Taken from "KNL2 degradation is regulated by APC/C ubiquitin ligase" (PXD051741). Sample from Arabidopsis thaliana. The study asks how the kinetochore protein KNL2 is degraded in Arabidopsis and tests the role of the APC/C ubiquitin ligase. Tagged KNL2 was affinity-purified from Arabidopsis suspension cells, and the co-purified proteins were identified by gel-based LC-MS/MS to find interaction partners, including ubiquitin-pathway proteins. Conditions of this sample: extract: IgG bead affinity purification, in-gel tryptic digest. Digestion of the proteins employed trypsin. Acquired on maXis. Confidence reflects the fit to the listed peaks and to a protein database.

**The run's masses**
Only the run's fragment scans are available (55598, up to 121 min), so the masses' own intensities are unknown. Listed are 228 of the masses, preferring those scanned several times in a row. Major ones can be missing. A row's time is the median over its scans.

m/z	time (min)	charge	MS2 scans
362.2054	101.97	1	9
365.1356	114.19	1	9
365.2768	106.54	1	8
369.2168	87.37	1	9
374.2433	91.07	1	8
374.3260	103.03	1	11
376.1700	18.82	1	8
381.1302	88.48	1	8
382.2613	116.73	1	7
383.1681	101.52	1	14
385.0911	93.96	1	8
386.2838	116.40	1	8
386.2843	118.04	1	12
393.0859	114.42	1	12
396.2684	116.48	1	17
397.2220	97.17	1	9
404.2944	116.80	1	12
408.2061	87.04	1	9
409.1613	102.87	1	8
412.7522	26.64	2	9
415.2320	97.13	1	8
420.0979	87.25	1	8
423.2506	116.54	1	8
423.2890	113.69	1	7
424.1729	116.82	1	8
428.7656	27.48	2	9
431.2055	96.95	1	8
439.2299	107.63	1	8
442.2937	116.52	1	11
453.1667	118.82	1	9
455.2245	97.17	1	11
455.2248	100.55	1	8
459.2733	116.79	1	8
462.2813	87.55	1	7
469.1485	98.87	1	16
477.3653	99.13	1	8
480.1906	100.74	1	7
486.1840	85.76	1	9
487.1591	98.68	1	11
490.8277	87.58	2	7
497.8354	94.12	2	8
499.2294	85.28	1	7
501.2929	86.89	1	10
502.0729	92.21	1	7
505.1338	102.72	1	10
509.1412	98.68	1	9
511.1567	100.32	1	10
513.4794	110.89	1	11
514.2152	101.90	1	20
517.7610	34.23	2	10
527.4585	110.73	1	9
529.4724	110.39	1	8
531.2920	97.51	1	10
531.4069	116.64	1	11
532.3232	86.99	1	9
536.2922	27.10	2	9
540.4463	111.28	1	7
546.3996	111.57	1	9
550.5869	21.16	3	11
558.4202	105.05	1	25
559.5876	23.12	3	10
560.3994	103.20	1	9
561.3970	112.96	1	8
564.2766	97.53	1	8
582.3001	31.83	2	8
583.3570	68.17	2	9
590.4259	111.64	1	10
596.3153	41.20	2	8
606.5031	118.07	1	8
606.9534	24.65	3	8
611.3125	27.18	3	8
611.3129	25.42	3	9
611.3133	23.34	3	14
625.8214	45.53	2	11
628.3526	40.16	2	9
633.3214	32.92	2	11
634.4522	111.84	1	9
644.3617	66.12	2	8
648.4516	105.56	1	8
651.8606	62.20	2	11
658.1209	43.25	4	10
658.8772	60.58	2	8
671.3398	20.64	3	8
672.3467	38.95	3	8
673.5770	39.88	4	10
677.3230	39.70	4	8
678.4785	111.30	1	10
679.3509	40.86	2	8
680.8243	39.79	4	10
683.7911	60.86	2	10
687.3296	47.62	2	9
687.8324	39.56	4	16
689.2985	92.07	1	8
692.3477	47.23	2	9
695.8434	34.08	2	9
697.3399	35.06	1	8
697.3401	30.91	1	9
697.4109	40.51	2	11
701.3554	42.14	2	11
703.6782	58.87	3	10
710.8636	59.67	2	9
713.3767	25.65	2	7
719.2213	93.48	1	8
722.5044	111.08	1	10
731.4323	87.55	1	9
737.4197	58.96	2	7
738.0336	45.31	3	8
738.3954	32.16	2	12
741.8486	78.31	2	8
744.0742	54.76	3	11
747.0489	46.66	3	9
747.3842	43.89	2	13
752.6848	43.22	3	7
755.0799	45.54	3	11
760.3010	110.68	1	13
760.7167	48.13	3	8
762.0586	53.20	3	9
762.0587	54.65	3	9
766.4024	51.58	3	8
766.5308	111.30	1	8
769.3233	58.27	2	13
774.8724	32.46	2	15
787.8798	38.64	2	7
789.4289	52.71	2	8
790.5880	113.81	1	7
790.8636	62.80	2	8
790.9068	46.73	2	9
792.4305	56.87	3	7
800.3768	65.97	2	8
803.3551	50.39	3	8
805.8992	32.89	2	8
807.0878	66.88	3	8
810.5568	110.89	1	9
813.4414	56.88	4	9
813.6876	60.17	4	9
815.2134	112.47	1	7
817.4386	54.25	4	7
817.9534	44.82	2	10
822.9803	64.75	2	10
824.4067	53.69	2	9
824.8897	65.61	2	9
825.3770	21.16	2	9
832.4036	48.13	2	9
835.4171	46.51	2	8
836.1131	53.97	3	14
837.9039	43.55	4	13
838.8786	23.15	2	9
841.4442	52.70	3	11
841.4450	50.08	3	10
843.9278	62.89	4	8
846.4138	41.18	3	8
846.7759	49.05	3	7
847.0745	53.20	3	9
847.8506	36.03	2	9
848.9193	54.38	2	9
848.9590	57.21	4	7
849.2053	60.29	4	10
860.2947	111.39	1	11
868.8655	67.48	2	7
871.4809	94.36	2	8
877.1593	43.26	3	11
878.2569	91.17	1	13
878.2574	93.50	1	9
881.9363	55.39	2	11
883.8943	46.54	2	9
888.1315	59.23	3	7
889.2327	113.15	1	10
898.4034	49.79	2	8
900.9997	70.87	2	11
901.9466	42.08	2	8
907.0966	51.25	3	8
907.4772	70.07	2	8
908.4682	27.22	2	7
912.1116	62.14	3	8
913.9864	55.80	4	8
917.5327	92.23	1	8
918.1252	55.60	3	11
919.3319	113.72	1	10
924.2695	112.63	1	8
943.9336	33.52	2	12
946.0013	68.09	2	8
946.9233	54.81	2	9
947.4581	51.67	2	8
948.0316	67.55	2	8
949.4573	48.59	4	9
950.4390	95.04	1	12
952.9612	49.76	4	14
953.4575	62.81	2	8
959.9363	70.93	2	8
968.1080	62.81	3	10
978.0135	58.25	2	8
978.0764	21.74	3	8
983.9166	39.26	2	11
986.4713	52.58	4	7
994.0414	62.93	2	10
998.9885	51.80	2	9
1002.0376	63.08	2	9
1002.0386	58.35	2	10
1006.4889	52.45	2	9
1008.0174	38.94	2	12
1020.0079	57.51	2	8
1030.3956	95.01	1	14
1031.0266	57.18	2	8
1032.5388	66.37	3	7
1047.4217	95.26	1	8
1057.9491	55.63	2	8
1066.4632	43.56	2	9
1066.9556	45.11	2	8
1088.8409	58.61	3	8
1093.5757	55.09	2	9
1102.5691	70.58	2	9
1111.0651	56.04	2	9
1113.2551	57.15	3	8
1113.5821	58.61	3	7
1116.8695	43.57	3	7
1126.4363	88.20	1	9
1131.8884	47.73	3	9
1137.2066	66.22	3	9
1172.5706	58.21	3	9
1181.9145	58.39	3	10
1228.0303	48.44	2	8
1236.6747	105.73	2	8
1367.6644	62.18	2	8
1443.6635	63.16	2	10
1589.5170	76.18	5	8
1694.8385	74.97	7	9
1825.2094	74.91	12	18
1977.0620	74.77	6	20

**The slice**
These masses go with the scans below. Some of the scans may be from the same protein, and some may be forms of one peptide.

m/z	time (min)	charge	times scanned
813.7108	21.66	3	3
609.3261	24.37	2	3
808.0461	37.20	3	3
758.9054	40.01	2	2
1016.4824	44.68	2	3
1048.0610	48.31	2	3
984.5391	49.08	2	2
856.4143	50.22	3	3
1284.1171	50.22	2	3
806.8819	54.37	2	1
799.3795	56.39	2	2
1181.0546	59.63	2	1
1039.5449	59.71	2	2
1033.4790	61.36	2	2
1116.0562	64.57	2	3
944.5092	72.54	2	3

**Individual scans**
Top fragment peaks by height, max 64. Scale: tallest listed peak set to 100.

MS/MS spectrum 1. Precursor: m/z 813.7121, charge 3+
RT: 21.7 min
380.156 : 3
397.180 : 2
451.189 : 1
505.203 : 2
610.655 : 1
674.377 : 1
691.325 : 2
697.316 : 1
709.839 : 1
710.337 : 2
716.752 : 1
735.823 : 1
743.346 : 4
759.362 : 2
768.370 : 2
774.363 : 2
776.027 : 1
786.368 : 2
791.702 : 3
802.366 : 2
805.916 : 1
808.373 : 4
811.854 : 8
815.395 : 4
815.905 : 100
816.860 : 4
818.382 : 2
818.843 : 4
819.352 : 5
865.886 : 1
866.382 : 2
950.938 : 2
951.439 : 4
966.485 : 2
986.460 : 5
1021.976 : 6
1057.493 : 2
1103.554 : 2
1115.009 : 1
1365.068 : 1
Ranked matches:
1. NPNAAAAVLM(ox)GHNTSTSQAM(ox)HQR (90%)
Matched peaks: {"1021.976": "y19^2", "986.460": "y18^2", "743.346": "y21^3", "380.156": "b4-17", "1057.493": "y20^2", "397.180": "b4", "818.382": "b17-18^2", "950.938": "y17^2", "866.382": "y15^2 M+1", "786.368": "y6", "865.886": "y15^2", "735.823": "y13^2", "451.189": "b5-17"}

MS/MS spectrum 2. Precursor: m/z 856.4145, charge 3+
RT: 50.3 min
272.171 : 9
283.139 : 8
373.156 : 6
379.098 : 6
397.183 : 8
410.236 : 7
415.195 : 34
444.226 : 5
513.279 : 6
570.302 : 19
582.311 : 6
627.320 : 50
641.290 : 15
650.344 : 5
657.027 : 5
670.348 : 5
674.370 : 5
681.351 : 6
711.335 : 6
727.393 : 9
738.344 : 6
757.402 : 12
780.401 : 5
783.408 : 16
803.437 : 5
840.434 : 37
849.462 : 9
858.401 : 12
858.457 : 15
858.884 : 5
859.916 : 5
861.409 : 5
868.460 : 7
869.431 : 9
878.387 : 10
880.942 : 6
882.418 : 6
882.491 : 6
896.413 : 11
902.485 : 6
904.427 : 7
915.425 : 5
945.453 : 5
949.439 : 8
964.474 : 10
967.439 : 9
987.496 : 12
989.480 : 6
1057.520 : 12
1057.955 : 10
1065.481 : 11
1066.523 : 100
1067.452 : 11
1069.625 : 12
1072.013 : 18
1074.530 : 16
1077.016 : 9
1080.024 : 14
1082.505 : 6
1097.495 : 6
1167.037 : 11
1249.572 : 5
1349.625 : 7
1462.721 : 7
Ranked matches:
1. AQNTPEPASAPANMLSFGGVGGPGSPR (99%)
Matched peaks: {"627.320": "y7", "840.434": "y10", "415.195": "b4", "570.302": "y6", "783.408": "y9", "1074.530": "y12", "641.290": "b6", "1057.520": "y12-17", "987.496": "y11", "896.413": "b9", "878.387": "b9-18", "1077.016": "y23^2", "967.439": "b10", "272.171": "y2", "949.439": "b10-18", "283.139": "PAN internal", "397.183": "b4-18", "738.344": "b7", "513.279": "y5", "1249.572": "b13"}

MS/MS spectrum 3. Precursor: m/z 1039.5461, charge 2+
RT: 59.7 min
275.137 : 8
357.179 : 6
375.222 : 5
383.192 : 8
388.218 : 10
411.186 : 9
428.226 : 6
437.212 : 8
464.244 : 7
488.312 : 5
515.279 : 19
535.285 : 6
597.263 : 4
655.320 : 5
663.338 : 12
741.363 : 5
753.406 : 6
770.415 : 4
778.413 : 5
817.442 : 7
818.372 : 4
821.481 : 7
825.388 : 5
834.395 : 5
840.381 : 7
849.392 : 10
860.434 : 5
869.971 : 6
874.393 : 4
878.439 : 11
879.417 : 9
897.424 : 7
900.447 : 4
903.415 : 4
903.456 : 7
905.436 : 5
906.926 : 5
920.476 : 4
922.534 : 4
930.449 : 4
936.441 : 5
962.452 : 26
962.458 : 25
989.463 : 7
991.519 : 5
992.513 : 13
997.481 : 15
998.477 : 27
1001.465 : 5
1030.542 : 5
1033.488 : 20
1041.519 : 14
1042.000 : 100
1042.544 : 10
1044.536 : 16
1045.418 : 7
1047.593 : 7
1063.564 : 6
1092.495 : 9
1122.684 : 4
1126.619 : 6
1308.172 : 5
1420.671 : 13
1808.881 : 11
Ranked matches:
1. (pyro)-QLDALGGTGGVGFTPHVIEVK (90%)
Matched peaks: {"411.186": "b4", "383.192": "a4", "821.481": "y7", "869.971": "y18^2", "1126.619": "y10", "488.312": "y4", "1030.542": "prec-18^2", "375.222": "y3", "922.534": "y8"}

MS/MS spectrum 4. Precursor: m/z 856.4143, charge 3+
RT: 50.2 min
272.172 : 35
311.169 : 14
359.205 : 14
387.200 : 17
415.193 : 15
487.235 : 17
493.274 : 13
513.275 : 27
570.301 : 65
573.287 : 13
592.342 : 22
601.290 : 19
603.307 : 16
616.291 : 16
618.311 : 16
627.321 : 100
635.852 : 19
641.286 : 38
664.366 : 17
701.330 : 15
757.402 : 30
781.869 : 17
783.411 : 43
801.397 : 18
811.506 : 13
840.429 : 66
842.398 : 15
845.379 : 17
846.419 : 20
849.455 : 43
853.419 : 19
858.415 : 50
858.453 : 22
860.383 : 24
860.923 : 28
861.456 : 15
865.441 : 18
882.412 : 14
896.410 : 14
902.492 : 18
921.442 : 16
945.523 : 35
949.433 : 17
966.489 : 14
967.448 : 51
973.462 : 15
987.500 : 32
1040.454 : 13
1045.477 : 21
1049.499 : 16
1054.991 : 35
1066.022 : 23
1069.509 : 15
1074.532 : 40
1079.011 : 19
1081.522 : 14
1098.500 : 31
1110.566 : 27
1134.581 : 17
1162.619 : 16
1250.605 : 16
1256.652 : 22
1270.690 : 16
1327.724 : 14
The same precursor as scan 2 and at about the same time. Shared peaks include that scan's y2, y5, y6, y7, y9, y10, y11 and y12.
Ranked matches:
1. AQNTPEPASAPANMLSFGGVGGPGSPR (99%)
Matched peaks: {"627.321": "y7", "840.429": "y10", "570.301": "y6", "967.448": "b10", "783.411": "y9", "1074.532": "y12", "641.286": "b6", "272.172": "y2", "987.500": "y11", "513.275": "y5", "949.433": "b10-18", "387.200": "a4", "415.193": "b4", "359.205": "y3", "896.410": "b9", "311.169": "VGGP internal"}

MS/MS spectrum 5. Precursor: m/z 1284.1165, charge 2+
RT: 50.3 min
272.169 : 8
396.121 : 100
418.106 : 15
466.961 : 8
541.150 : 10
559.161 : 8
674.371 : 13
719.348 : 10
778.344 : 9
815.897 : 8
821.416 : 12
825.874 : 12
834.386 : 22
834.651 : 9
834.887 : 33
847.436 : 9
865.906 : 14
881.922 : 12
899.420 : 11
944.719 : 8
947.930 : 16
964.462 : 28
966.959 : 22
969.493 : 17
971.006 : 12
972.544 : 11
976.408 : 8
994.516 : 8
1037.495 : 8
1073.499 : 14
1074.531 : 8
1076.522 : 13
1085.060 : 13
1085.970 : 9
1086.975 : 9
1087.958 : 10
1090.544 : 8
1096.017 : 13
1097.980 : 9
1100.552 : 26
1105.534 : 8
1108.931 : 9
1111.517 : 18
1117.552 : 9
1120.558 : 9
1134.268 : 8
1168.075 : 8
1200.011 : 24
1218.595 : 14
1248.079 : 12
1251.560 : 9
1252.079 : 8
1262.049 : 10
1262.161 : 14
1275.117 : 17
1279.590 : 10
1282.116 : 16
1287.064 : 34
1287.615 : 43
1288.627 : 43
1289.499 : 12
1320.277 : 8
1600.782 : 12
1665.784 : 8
Ranked matches:
1. AQNTPEPASAPANMLSFGGVGGPGSPR (60%)
Matched peaks: {"1275.117": "prec-18^2", "969.493": "y11-18", "1600.782": "y17", "272.169": "y2", "1074.531": "y12"}

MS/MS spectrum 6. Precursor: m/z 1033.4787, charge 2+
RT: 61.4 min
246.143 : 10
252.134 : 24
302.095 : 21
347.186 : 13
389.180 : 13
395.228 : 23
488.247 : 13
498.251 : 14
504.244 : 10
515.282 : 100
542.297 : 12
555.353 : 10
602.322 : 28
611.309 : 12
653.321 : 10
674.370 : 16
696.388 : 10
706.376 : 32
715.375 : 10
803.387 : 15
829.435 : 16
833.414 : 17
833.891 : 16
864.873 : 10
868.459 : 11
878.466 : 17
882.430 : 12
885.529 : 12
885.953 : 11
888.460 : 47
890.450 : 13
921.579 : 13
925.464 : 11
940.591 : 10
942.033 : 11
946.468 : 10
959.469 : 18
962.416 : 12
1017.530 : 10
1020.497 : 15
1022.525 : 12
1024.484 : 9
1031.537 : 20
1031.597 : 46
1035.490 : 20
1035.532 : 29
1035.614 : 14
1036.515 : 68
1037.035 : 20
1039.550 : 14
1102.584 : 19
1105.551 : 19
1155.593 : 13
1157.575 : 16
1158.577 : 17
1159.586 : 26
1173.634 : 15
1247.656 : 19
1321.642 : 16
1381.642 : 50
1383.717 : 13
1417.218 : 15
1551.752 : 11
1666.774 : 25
Ranked matches:
1. DDAVGGGINYASQEFFFTK (90%)
Matched peaks: {"1381.642": "y11", "395.228": "y3", "302.095": "b3", "542.297": "y4", "962.416": "b10", "1551.752": "y13", "946.468": "y7", "1024.484": "prec-18^2"}

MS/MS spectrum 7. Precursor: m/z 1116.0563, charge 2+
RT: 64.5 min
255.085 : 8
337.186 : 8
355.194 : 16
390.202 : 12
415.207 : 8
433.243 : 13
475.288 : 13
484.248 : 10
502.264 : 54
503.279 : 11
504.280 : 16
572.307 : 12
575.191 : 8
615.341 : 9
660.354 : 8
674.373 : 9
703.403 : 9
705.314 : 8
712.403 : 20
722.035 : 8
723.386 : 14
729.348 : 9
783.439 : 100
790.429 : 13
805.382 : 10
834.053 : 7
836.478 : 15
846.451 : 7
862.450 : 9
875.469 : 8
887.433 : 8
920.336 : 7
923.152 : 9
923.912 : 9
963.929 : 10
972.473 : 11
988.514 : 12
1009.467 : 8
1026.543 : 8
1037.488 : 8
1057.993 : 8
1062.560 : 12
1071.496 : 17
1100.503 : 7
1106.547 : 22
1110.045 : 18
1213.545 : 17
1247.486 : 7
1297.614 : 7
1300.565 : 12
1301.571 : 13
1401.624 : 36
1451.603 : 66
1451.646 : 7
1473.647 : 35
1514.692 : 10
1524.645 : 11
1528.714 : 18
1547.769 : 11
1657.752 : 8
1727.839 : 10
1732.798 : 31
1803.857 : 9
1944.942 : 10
Ranked matches:
1. FEIISLSGSFLNSESN(deam)GTVTK (25%)
2. FEIISLSGSFLN(deam)SESNGTVTK (5%)
Matched peaks, taking the likeliest candidate: {"1528.714": "y15", "790.429": "b7", "475.288": "a4", "572.307": "b5-18", "390.202": "b3", "503.279": "b4", "703.403": "b6", "1037.488": "y10", "1297.614": "y12"}

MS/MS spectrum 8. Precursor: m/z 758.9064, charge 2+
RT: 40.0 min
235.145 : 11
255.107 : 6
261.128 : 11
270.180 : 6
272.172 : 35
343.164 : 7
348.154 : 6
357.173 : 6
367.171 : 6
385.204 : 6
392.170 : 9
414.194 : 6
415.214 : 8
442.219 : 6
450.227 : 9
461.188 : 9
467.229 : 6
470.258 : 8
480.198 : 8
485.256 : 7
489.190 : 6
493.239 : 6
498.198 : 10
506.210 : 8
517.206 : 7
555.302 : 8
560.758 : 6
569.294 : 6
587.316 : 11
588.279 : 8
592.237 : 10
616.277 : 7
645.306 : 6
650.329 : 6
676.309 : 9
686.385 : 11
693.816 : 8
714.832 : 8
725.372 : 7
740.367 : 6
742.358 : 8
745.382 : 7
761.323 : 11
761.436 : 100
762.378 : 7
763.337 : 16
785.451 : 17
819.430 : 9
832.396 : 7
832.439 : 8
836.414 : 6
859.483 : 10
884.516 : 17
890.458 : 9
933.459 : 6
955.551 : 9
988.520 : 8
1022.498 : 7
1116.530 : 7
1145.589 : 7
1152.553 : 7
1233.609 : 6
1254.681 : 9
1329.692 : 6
Ranked matches:
1. VYGNQAVVVSIDPR (99%)
Matched peaks: {"272.172": "y2", "884.516": "y8", "785.451": "y7", "686.385": "y6", "235.145": "a2", "587.316": "y5", "1254.681": "y12", "955.551": "y9", "616.277": "b6-17", "270.180": "AVV internal"}

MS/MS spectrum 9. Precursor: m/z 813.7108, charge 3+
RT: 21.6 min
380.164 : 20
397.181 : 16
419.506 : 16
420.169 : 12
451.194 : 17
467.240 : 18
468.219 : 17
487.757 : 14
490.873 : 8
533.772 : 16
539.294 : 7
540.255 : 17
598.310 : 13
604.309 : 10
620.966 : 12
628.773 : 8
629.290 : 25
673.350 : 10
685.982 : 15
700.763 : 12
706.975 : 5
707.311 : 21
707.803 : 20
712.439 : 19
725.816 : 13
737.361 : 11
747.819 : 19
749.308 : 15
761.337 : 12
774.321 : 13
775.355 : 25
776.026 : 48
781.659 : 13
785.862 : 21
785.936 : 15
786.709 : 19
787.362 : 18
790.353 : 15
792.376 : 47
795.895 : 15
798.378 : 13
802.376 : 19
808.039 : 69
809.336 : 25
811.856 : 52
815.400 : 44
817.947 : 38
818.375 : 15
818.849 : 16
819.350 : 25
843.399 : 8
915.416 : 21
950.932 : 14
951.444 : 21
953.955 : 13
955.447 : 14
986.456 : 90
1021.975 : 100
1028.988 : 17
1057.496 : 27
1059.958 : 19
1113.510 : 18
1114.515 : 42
Same precursor as scan 1 and at about the same time. Recurring here: scan 1's b4, y17^2, y18^2, y19^2 and y20^2.
Ranked matches:
1. NPNAAAAVLM(ox)GHNTSTSQAM(ox)HQR (90%)
Matched peaks: {"1021.975": "y19^2", "986.456": "y18^2", "808.039": "prec-17^3", "792.376": "prec-64^3", "1114.515": "y21^2", "1057.496": "y20^2", "809.336": "y14^2", "775.355": "b16-17^2", "915.416": "y16^2", "707.311": "y12^2", "1059.958": "b21-18^2", "451.194": "b5-17", "468.219": "b5", "397.181": "b4", "818.375": "b17-18^2", "950.932": "y17^2"}

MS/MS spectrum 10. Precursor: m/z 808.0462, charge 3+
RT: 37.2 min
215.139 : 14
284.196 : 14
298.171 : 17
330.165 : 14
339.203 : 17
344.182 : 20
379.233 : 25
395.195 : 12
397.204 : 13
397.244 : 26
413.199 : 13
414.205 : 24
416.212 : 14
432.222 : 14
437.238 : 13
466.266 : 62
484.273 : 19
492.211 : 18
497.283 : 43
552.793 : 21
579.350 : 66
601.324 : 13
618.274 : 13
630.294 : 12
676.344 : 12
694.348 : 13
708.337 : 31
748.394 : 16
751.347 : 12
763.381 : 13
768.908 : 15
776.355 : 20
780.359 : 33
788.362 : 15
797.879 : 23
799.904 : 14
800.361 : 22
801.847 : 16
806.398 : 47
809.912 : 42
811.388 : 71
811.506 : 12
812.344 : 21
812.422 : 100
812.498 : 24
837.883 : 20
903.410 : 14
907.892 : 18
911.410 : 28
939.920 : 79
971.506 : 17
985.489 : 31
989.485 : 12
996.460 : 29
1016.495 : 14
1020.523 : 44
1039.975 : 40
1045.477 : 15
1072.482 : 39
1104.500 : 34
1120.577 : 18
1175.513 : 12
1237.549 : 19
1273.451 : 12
Ranked matches:
1. TLESLGFDGSPSSVAATQQHSM(ox)R (99%)
Matched peaks: {"939.920": "y18^2", "1039.975": "y20^2", "1104.500": "b11", "780.359": "y15^2", "708.337": "y13^2", "996.460": "y19^2", "911.410": "y17^2", "344.182": "b3", "837.883": "y16^2", "748.394": "b7", "1045.477": "y9", "215.139": "b2", "330.165": "LES internal", "903.410": "y7", "413.199": "b4-18", "601.324": "b6"}

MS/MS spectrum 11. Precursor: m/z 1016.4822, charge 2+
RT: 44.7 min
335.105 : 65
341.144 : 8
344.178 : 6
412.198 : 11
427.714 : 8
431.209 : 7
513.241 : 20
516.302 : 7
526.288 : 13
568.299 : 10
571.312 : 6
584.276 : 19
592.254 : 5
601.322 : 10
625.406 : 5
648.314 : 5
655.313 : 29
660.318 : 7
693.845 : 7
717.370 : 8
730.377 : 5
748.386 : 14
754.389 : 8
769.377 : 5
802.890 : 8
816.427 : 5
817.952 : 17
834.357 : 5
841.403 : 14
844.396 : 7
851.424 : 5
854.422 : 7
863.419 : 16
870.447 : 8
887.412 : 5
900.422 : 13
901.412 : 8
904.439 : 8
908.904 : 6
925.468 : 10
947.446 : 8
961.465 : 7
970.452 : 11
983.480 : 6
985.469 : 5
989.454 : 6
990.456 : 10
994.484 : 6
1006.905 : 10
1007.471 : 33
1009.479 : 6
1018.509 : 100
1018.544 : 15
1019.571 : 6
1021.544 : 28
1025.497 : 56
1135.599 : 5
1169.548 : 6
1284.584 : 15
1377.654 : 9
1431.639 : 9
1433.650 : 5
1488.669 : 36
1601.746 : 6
Compared with scan 10, this peptide measures about 390.17 Da lighter. Recurring here: scan 10's b3, b6 and b7. Moved by the same mass: scan 10's y7 to 513.241 (y4 here), y9 to 655.313 (y6 here).
Ranked matches:
1. TLESLGFDGSPSSVAATQQH (99%)
Matched peaks: {"1025.497": "y10", "1488.669": "y15", "1007.471": "b10", "655.313": "y6", "513.241": "y4", "584.276": "y5", "863.419": "b8", "1284.584": "y13", "748.386": "b7", "841.403": "y8", "900.422": "y18-18^2", "526.288": "b5-18", "412.198": "y3", "601.322": "b6", "1431.639": "y14", "1377.654": "b14", "754.389": "y7", "431.209": "b4", "344.178": "b3", "989.454": "b10-18", "1169.548": "y12", "1601.746": "y16", "730.377": "b7-18"}

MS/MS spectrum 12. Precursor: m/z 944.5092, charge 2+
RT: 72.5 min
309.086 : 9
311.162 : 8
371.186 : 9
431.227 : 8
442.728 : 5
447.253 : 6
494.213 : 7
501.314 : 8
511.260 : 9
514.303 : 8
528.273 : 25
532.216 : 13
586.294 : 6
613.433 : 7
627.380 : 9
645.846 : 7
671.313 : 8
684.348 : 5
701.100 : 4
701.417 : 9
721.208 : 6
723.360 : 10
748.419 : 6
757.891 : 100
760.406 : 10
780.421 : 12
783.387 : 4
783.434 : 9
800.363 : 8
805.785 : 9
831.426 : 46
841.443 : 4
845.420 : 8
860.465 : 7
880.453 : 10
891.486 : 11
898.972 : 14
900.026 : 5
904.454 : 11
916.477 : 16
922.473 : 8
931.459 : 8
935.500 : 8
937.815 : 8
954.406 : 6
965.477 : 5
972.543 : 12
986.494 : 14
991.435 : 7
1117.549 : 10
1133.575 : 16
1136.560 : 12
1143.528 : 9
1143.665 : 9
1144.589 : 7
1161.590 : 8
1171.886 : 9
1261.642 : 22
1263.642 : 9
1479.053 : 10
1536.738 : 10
Ranked matches:
1. LIFPGVGAFAPAMDVLNR (90%)
Matched peaks: {"757.891": "y15^2", "831.426": "y16^2", "1261.642": "y12", "1133.575": "y10", "986.494": "y9", "627.380": "b6", "501.314": "y4", "935.500": "prec-18^2"}

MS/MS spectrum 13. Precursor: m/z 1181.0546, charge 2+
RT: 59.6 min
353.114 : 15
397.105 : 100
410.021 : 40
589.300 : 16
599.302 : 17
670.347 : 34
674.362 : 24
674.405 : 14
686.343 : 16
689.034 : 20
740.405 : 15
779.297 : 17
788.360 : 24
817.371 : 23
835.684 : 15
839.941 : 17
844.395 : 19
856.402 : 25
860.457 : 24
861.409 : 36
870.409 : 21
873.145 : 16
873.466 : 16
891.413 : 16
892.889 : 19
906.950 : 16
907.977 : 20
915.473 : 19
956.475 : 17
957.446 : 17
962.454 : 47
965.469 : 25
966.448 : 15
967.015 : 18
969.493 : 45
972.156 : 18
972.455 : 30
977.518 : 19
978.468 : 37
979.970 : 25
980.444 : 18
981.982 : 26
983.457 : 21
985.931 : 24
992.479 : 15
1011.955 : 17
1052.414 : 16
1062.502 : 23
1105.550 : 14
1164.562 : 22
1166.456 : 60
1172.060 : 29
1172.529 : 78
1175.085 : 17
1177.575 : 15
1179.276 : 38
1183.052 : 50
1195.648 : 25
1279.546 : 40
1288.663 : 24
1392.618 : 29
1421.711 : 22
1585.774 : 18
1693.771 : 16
Ranked matches:
1. AVEELGAGEILLNC(cam)IDC(cam)DGQGK (90%)
Matched peaks: {"1172.529": "prec-17^2", "1166.456": "y10", "969.493": "b10", "1279.546": "y11", "670.347": "b7", "1172.060": "prec-18^2", "1392.618": "y12", "1195.648": "b12", "856.402": "b9", "779.297": "y7", "599.302": "b6", "1052.414": "y9"}

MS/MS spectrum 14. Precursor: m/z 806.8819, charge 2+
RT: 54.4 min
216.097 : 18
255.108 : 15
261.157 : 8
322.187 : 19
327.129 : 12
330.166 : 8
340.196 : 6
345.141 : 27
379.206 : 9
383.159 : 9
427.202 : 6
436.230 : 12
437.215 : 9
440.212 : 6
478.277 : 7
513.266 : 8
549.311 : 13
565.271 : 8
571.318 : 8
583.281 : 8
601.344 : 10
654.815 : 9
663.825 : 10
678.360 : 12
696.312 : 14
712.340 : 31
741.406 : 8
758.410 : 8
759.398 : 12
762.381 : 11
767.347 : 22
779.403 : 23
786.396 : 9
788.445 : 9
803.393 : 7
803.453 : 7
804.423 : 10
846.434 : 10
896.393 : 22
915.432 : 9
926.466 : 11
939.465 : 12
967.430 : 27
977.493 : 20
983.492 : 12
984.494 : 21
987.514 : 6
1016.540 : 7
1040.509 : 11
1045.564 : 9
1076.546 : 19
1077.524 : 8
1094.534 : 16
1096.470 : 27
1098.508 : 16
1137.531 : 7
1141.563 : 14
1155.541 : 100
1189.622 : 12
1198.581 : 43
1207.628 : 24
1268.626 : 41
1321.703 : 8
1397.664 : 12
Ranked matches:
1. NTEIGDGFTEIFNR (99%)
Matched peaks: {"1155.541": "y10", "1268.626": "y11", "345.141": "b3", "779.403": "y6", "216.097": "b2", "1098.508": "y9", "549.311": "y4", "436.230": "y3", "327.129": "b3-18", "983.492": "y8", "1397.664": "y12", "678.360": "y5", "926.466": "y7", "762.381": "y6-17", "1137.531": "y10-18", "440.212": "b4-18"}

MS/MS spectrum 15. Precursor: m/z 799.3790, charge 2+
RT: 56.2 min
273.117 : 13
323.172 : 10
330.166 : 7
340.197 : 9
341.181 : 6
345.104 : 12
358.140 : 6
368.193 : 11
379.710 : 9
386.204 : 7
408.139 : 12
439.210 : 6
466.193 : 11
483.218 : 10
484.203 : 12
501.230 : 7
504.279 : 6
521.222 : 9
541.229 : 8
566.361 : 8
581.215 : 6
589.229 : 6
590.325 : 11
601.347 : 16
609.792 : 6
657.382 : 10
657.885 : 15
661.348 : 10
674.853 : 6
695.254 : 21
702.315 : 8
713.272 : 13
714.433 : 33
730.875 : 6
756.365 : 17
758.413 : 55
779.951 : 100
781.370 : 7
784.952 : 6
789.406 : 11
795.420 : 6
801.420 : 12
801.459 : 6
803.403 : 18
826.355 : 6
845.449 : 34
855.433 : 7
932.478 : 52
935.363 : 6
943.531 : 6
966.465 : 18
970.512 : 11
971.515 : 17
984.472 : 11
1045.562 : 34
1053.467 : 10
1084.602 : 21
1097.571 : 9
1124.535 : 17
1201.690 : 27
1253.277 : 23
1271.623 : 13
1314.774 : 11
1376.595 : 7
Ranked matches:
1. YYSSLEVAAEYFR (90%)
Matched peaks: {"756.365": "y6", "1271.623": "y11", "984.472": "b9", "855.433": "y7"}

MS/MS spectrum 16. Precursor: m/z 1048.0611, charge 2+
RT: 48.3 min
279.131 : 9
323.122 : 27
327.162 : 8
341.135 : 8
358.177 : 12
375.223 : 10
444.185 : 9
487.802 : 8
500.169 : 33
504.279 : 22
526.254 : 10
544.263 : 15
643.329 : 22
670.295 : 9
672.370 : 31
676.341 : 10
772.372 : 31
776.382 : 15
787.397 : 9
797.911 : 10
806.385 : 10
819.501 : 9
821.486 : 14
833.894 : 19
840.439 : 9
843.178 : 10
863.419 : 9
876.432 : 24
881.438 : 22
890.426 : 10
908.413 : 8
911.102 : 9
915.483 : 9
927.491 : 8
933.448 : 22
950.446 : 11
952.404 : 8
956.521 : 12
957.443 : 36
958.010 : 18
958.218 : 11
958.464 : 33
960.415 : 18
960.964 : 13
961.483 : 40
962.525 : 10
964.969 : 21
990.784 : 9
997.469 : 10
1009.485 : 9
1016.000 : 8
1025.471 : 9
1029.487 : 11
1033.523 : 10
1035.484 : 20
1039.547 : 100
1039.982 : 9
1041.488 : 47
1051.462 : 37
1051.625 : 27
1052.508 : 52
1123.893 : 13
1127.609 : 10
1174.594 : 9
Ranked matches:
1. QLDALGGTGGVGFTPHVIEVK (60%)
Matched peaks: {"1039.547": "prec-17^2", "821.486": "y7", "375.223": "y3", "1009.485": "b12-17", "927.491": "y19^2"}

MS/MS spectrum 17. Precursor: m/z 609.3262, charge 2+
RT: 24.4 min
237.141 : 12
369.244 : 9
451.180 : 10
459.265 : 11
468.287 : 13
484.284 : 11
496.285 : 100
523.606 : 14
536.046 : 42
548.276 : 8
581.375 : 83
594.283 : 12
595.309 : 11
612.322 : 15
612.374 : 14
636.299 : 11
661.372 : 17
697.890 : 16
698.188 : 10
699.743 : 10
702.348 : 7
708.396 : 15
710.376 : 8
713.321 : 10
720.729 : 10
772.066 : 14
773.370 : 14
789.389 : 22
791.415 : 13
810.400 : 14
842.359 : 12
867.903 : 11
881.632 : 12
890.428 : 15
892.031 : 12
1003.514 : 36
Ranked matches:
1. TIITSGADGQVR (90%)
Matched peaks: {"1003.514": "y10", "789.389": "y8", "890.428": "y9", "459.265": "y4", "702.348": "y7"}

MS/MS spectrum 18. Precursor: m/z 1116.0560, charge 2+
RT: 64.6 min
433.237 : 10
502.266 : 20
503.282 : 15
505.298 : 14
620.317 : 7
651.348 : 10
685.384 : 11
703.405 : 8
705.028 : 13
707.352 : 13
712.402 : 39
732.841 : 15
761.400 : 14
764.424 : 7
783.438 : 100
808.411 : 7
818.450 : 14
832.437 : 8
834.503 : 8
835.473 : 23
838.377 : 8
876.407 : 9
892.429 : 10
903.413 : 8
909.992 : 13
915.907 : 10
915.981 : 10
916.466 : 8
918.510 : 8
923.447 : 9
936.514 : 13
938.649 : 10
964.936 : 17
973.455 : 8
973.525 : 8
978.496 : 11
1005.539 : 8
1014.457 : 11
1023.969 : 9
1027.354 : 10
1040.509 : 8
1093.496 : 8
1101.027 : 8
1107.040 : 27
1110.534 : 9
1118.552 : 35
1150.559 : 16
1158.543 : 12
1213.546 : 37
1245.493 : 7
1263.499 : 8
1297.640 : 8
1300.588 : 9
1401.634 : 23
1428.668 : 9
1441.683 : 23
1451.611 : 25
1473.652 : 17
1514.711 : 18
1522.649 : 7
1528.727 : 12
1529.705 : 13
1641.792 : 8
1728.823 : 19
Ranked matches:
1. FEIISLSGSFLNSESN(deam)GTVTK (98%)
Matched peaks: {"1107.040": "prec-18^2", "1441.683": "y14", "1728.823": "y17", "1150.559": "y11", "503.282": "b4", "505.298": "y5", "707.352": "y7", "1528.727": "y15", "685.384": "b6-18", "923.447": "y9", "1641.792": "y16", "703.405": "b6", "916.466": "b9-18", "1297.640": "y12", "620.317": "y6"}

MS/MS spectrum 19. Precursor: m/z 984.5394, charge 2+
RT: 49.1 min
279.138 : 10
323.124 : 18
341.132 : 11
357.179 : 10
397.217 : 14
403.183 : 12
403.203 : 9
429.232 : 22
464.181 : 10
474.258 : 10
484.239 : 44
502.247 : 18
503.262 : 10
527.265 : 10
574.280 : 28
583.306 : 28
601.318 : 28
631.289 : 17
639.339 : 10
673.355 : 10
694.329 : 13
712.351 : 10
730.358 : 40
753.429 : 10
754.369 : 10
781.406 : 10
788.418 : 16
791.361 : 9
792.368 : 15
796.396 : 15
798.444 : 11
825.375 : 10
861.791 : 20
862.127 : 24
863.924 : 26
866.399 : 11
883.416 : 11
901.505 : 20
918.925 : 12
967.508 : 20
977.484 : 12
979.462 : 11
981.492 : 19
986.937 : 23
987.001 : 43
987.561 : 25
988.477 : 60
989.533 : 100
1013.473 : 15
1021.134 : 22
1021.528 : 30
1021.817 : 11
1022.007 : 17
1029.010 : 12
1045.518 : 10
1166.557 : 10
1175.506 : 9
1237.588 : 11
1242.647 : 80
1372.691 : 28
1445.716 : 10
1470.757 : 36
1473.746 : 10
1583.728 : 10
Ranked matches:
1. ELVADAVNAAILSTNPNKK (60%)
2. PLIC(cam)NPITGRYAILPNR (10%)
Matched peaks, taking the likeliest candidate: {"901.505": "y8", "788.418": "y7"}

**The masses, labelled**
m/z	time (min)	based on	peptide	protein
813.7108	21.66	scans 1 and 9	NPNAAAAVLM(ox)GHNTSTSQAM(ox)HQR	AHL13
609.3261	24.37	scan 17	TIITSGADGQVR	Transducin/WD40 repeat-like superfamily protein (F4J6P6)
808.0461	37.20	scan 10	TLESLGFDGSPSSVAATQQHSM(ox)R	AHL13
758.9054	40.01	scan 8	VYGNQAVVVSIDPR	HISN4
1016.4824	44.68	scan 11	TLESLGFDGSPSSVAATQQH	AHL13
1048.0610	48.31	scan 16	QLDALGGTGGVGFTPHVIEVK (uncertain)	AHL13, if the peptide is right
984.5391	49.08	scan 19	ELVADAVNAAILSTNPNKK (uncertain)	RANBPM, if the peptide is right
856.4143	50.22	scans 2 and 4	AQNTPEPASAPANMLSFGGVGGPGSPR	AHL13
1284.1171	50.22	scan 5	AQNTPEPASAPANMLSFGGVGGPGSPR (uncertain)	AHL13, if the peptide is right
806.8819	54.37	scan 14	NTEIGDGFTEIFNR	Transducin/WD40 repeat-like superfamily protein (F4J6P6)
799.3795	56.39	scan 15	YYSSLEVAAEYFR	HISN4
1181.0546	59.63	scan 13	AVEELGAGEILLNC(cam)IDC(cam)DGQGK	HISN4
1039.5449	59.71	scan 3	(pyro)-QLDALGGTGGVGFTPHVIEVK	AHL13
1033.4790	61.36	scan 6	DDAVGGGINYASQEFFFTK	RANBPM
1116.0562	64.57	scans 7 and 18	FEIISLSGSFLNSESN(deam)GTVTK	AHL13
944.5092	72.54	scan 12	LIFPGVGAFAPAMDVLNR	HISN4

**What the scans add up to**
- Scans 1, 2, 3, 4, 9, 10, 11 and 18: 6 peptides of AT-hook motif nuclear-localized protein 13 (AHL13, Q940I0). These scans cover residues 48-70, 100-122, 209-229, 281-301 and 352-378 of its 439 residues. Scans 5, 7 and 16 may belong here too.
- Scans 8, 12, 13 and 15: 4 peptides of Imidazole glycerol phosphate synthase hisHF, chloroplastic (HISN4, Q9SZ30). These scans cover residues 103-120, 387-399, 436-449 and 500-521 of its 592 residues.
- Scans 14 and 17: 2 peptides of Transducin/WD40 repeat-like superfamily protein (At3g45620, F4J6P6). These scans cover residues 8-21 and 148-159 of its 515 residues.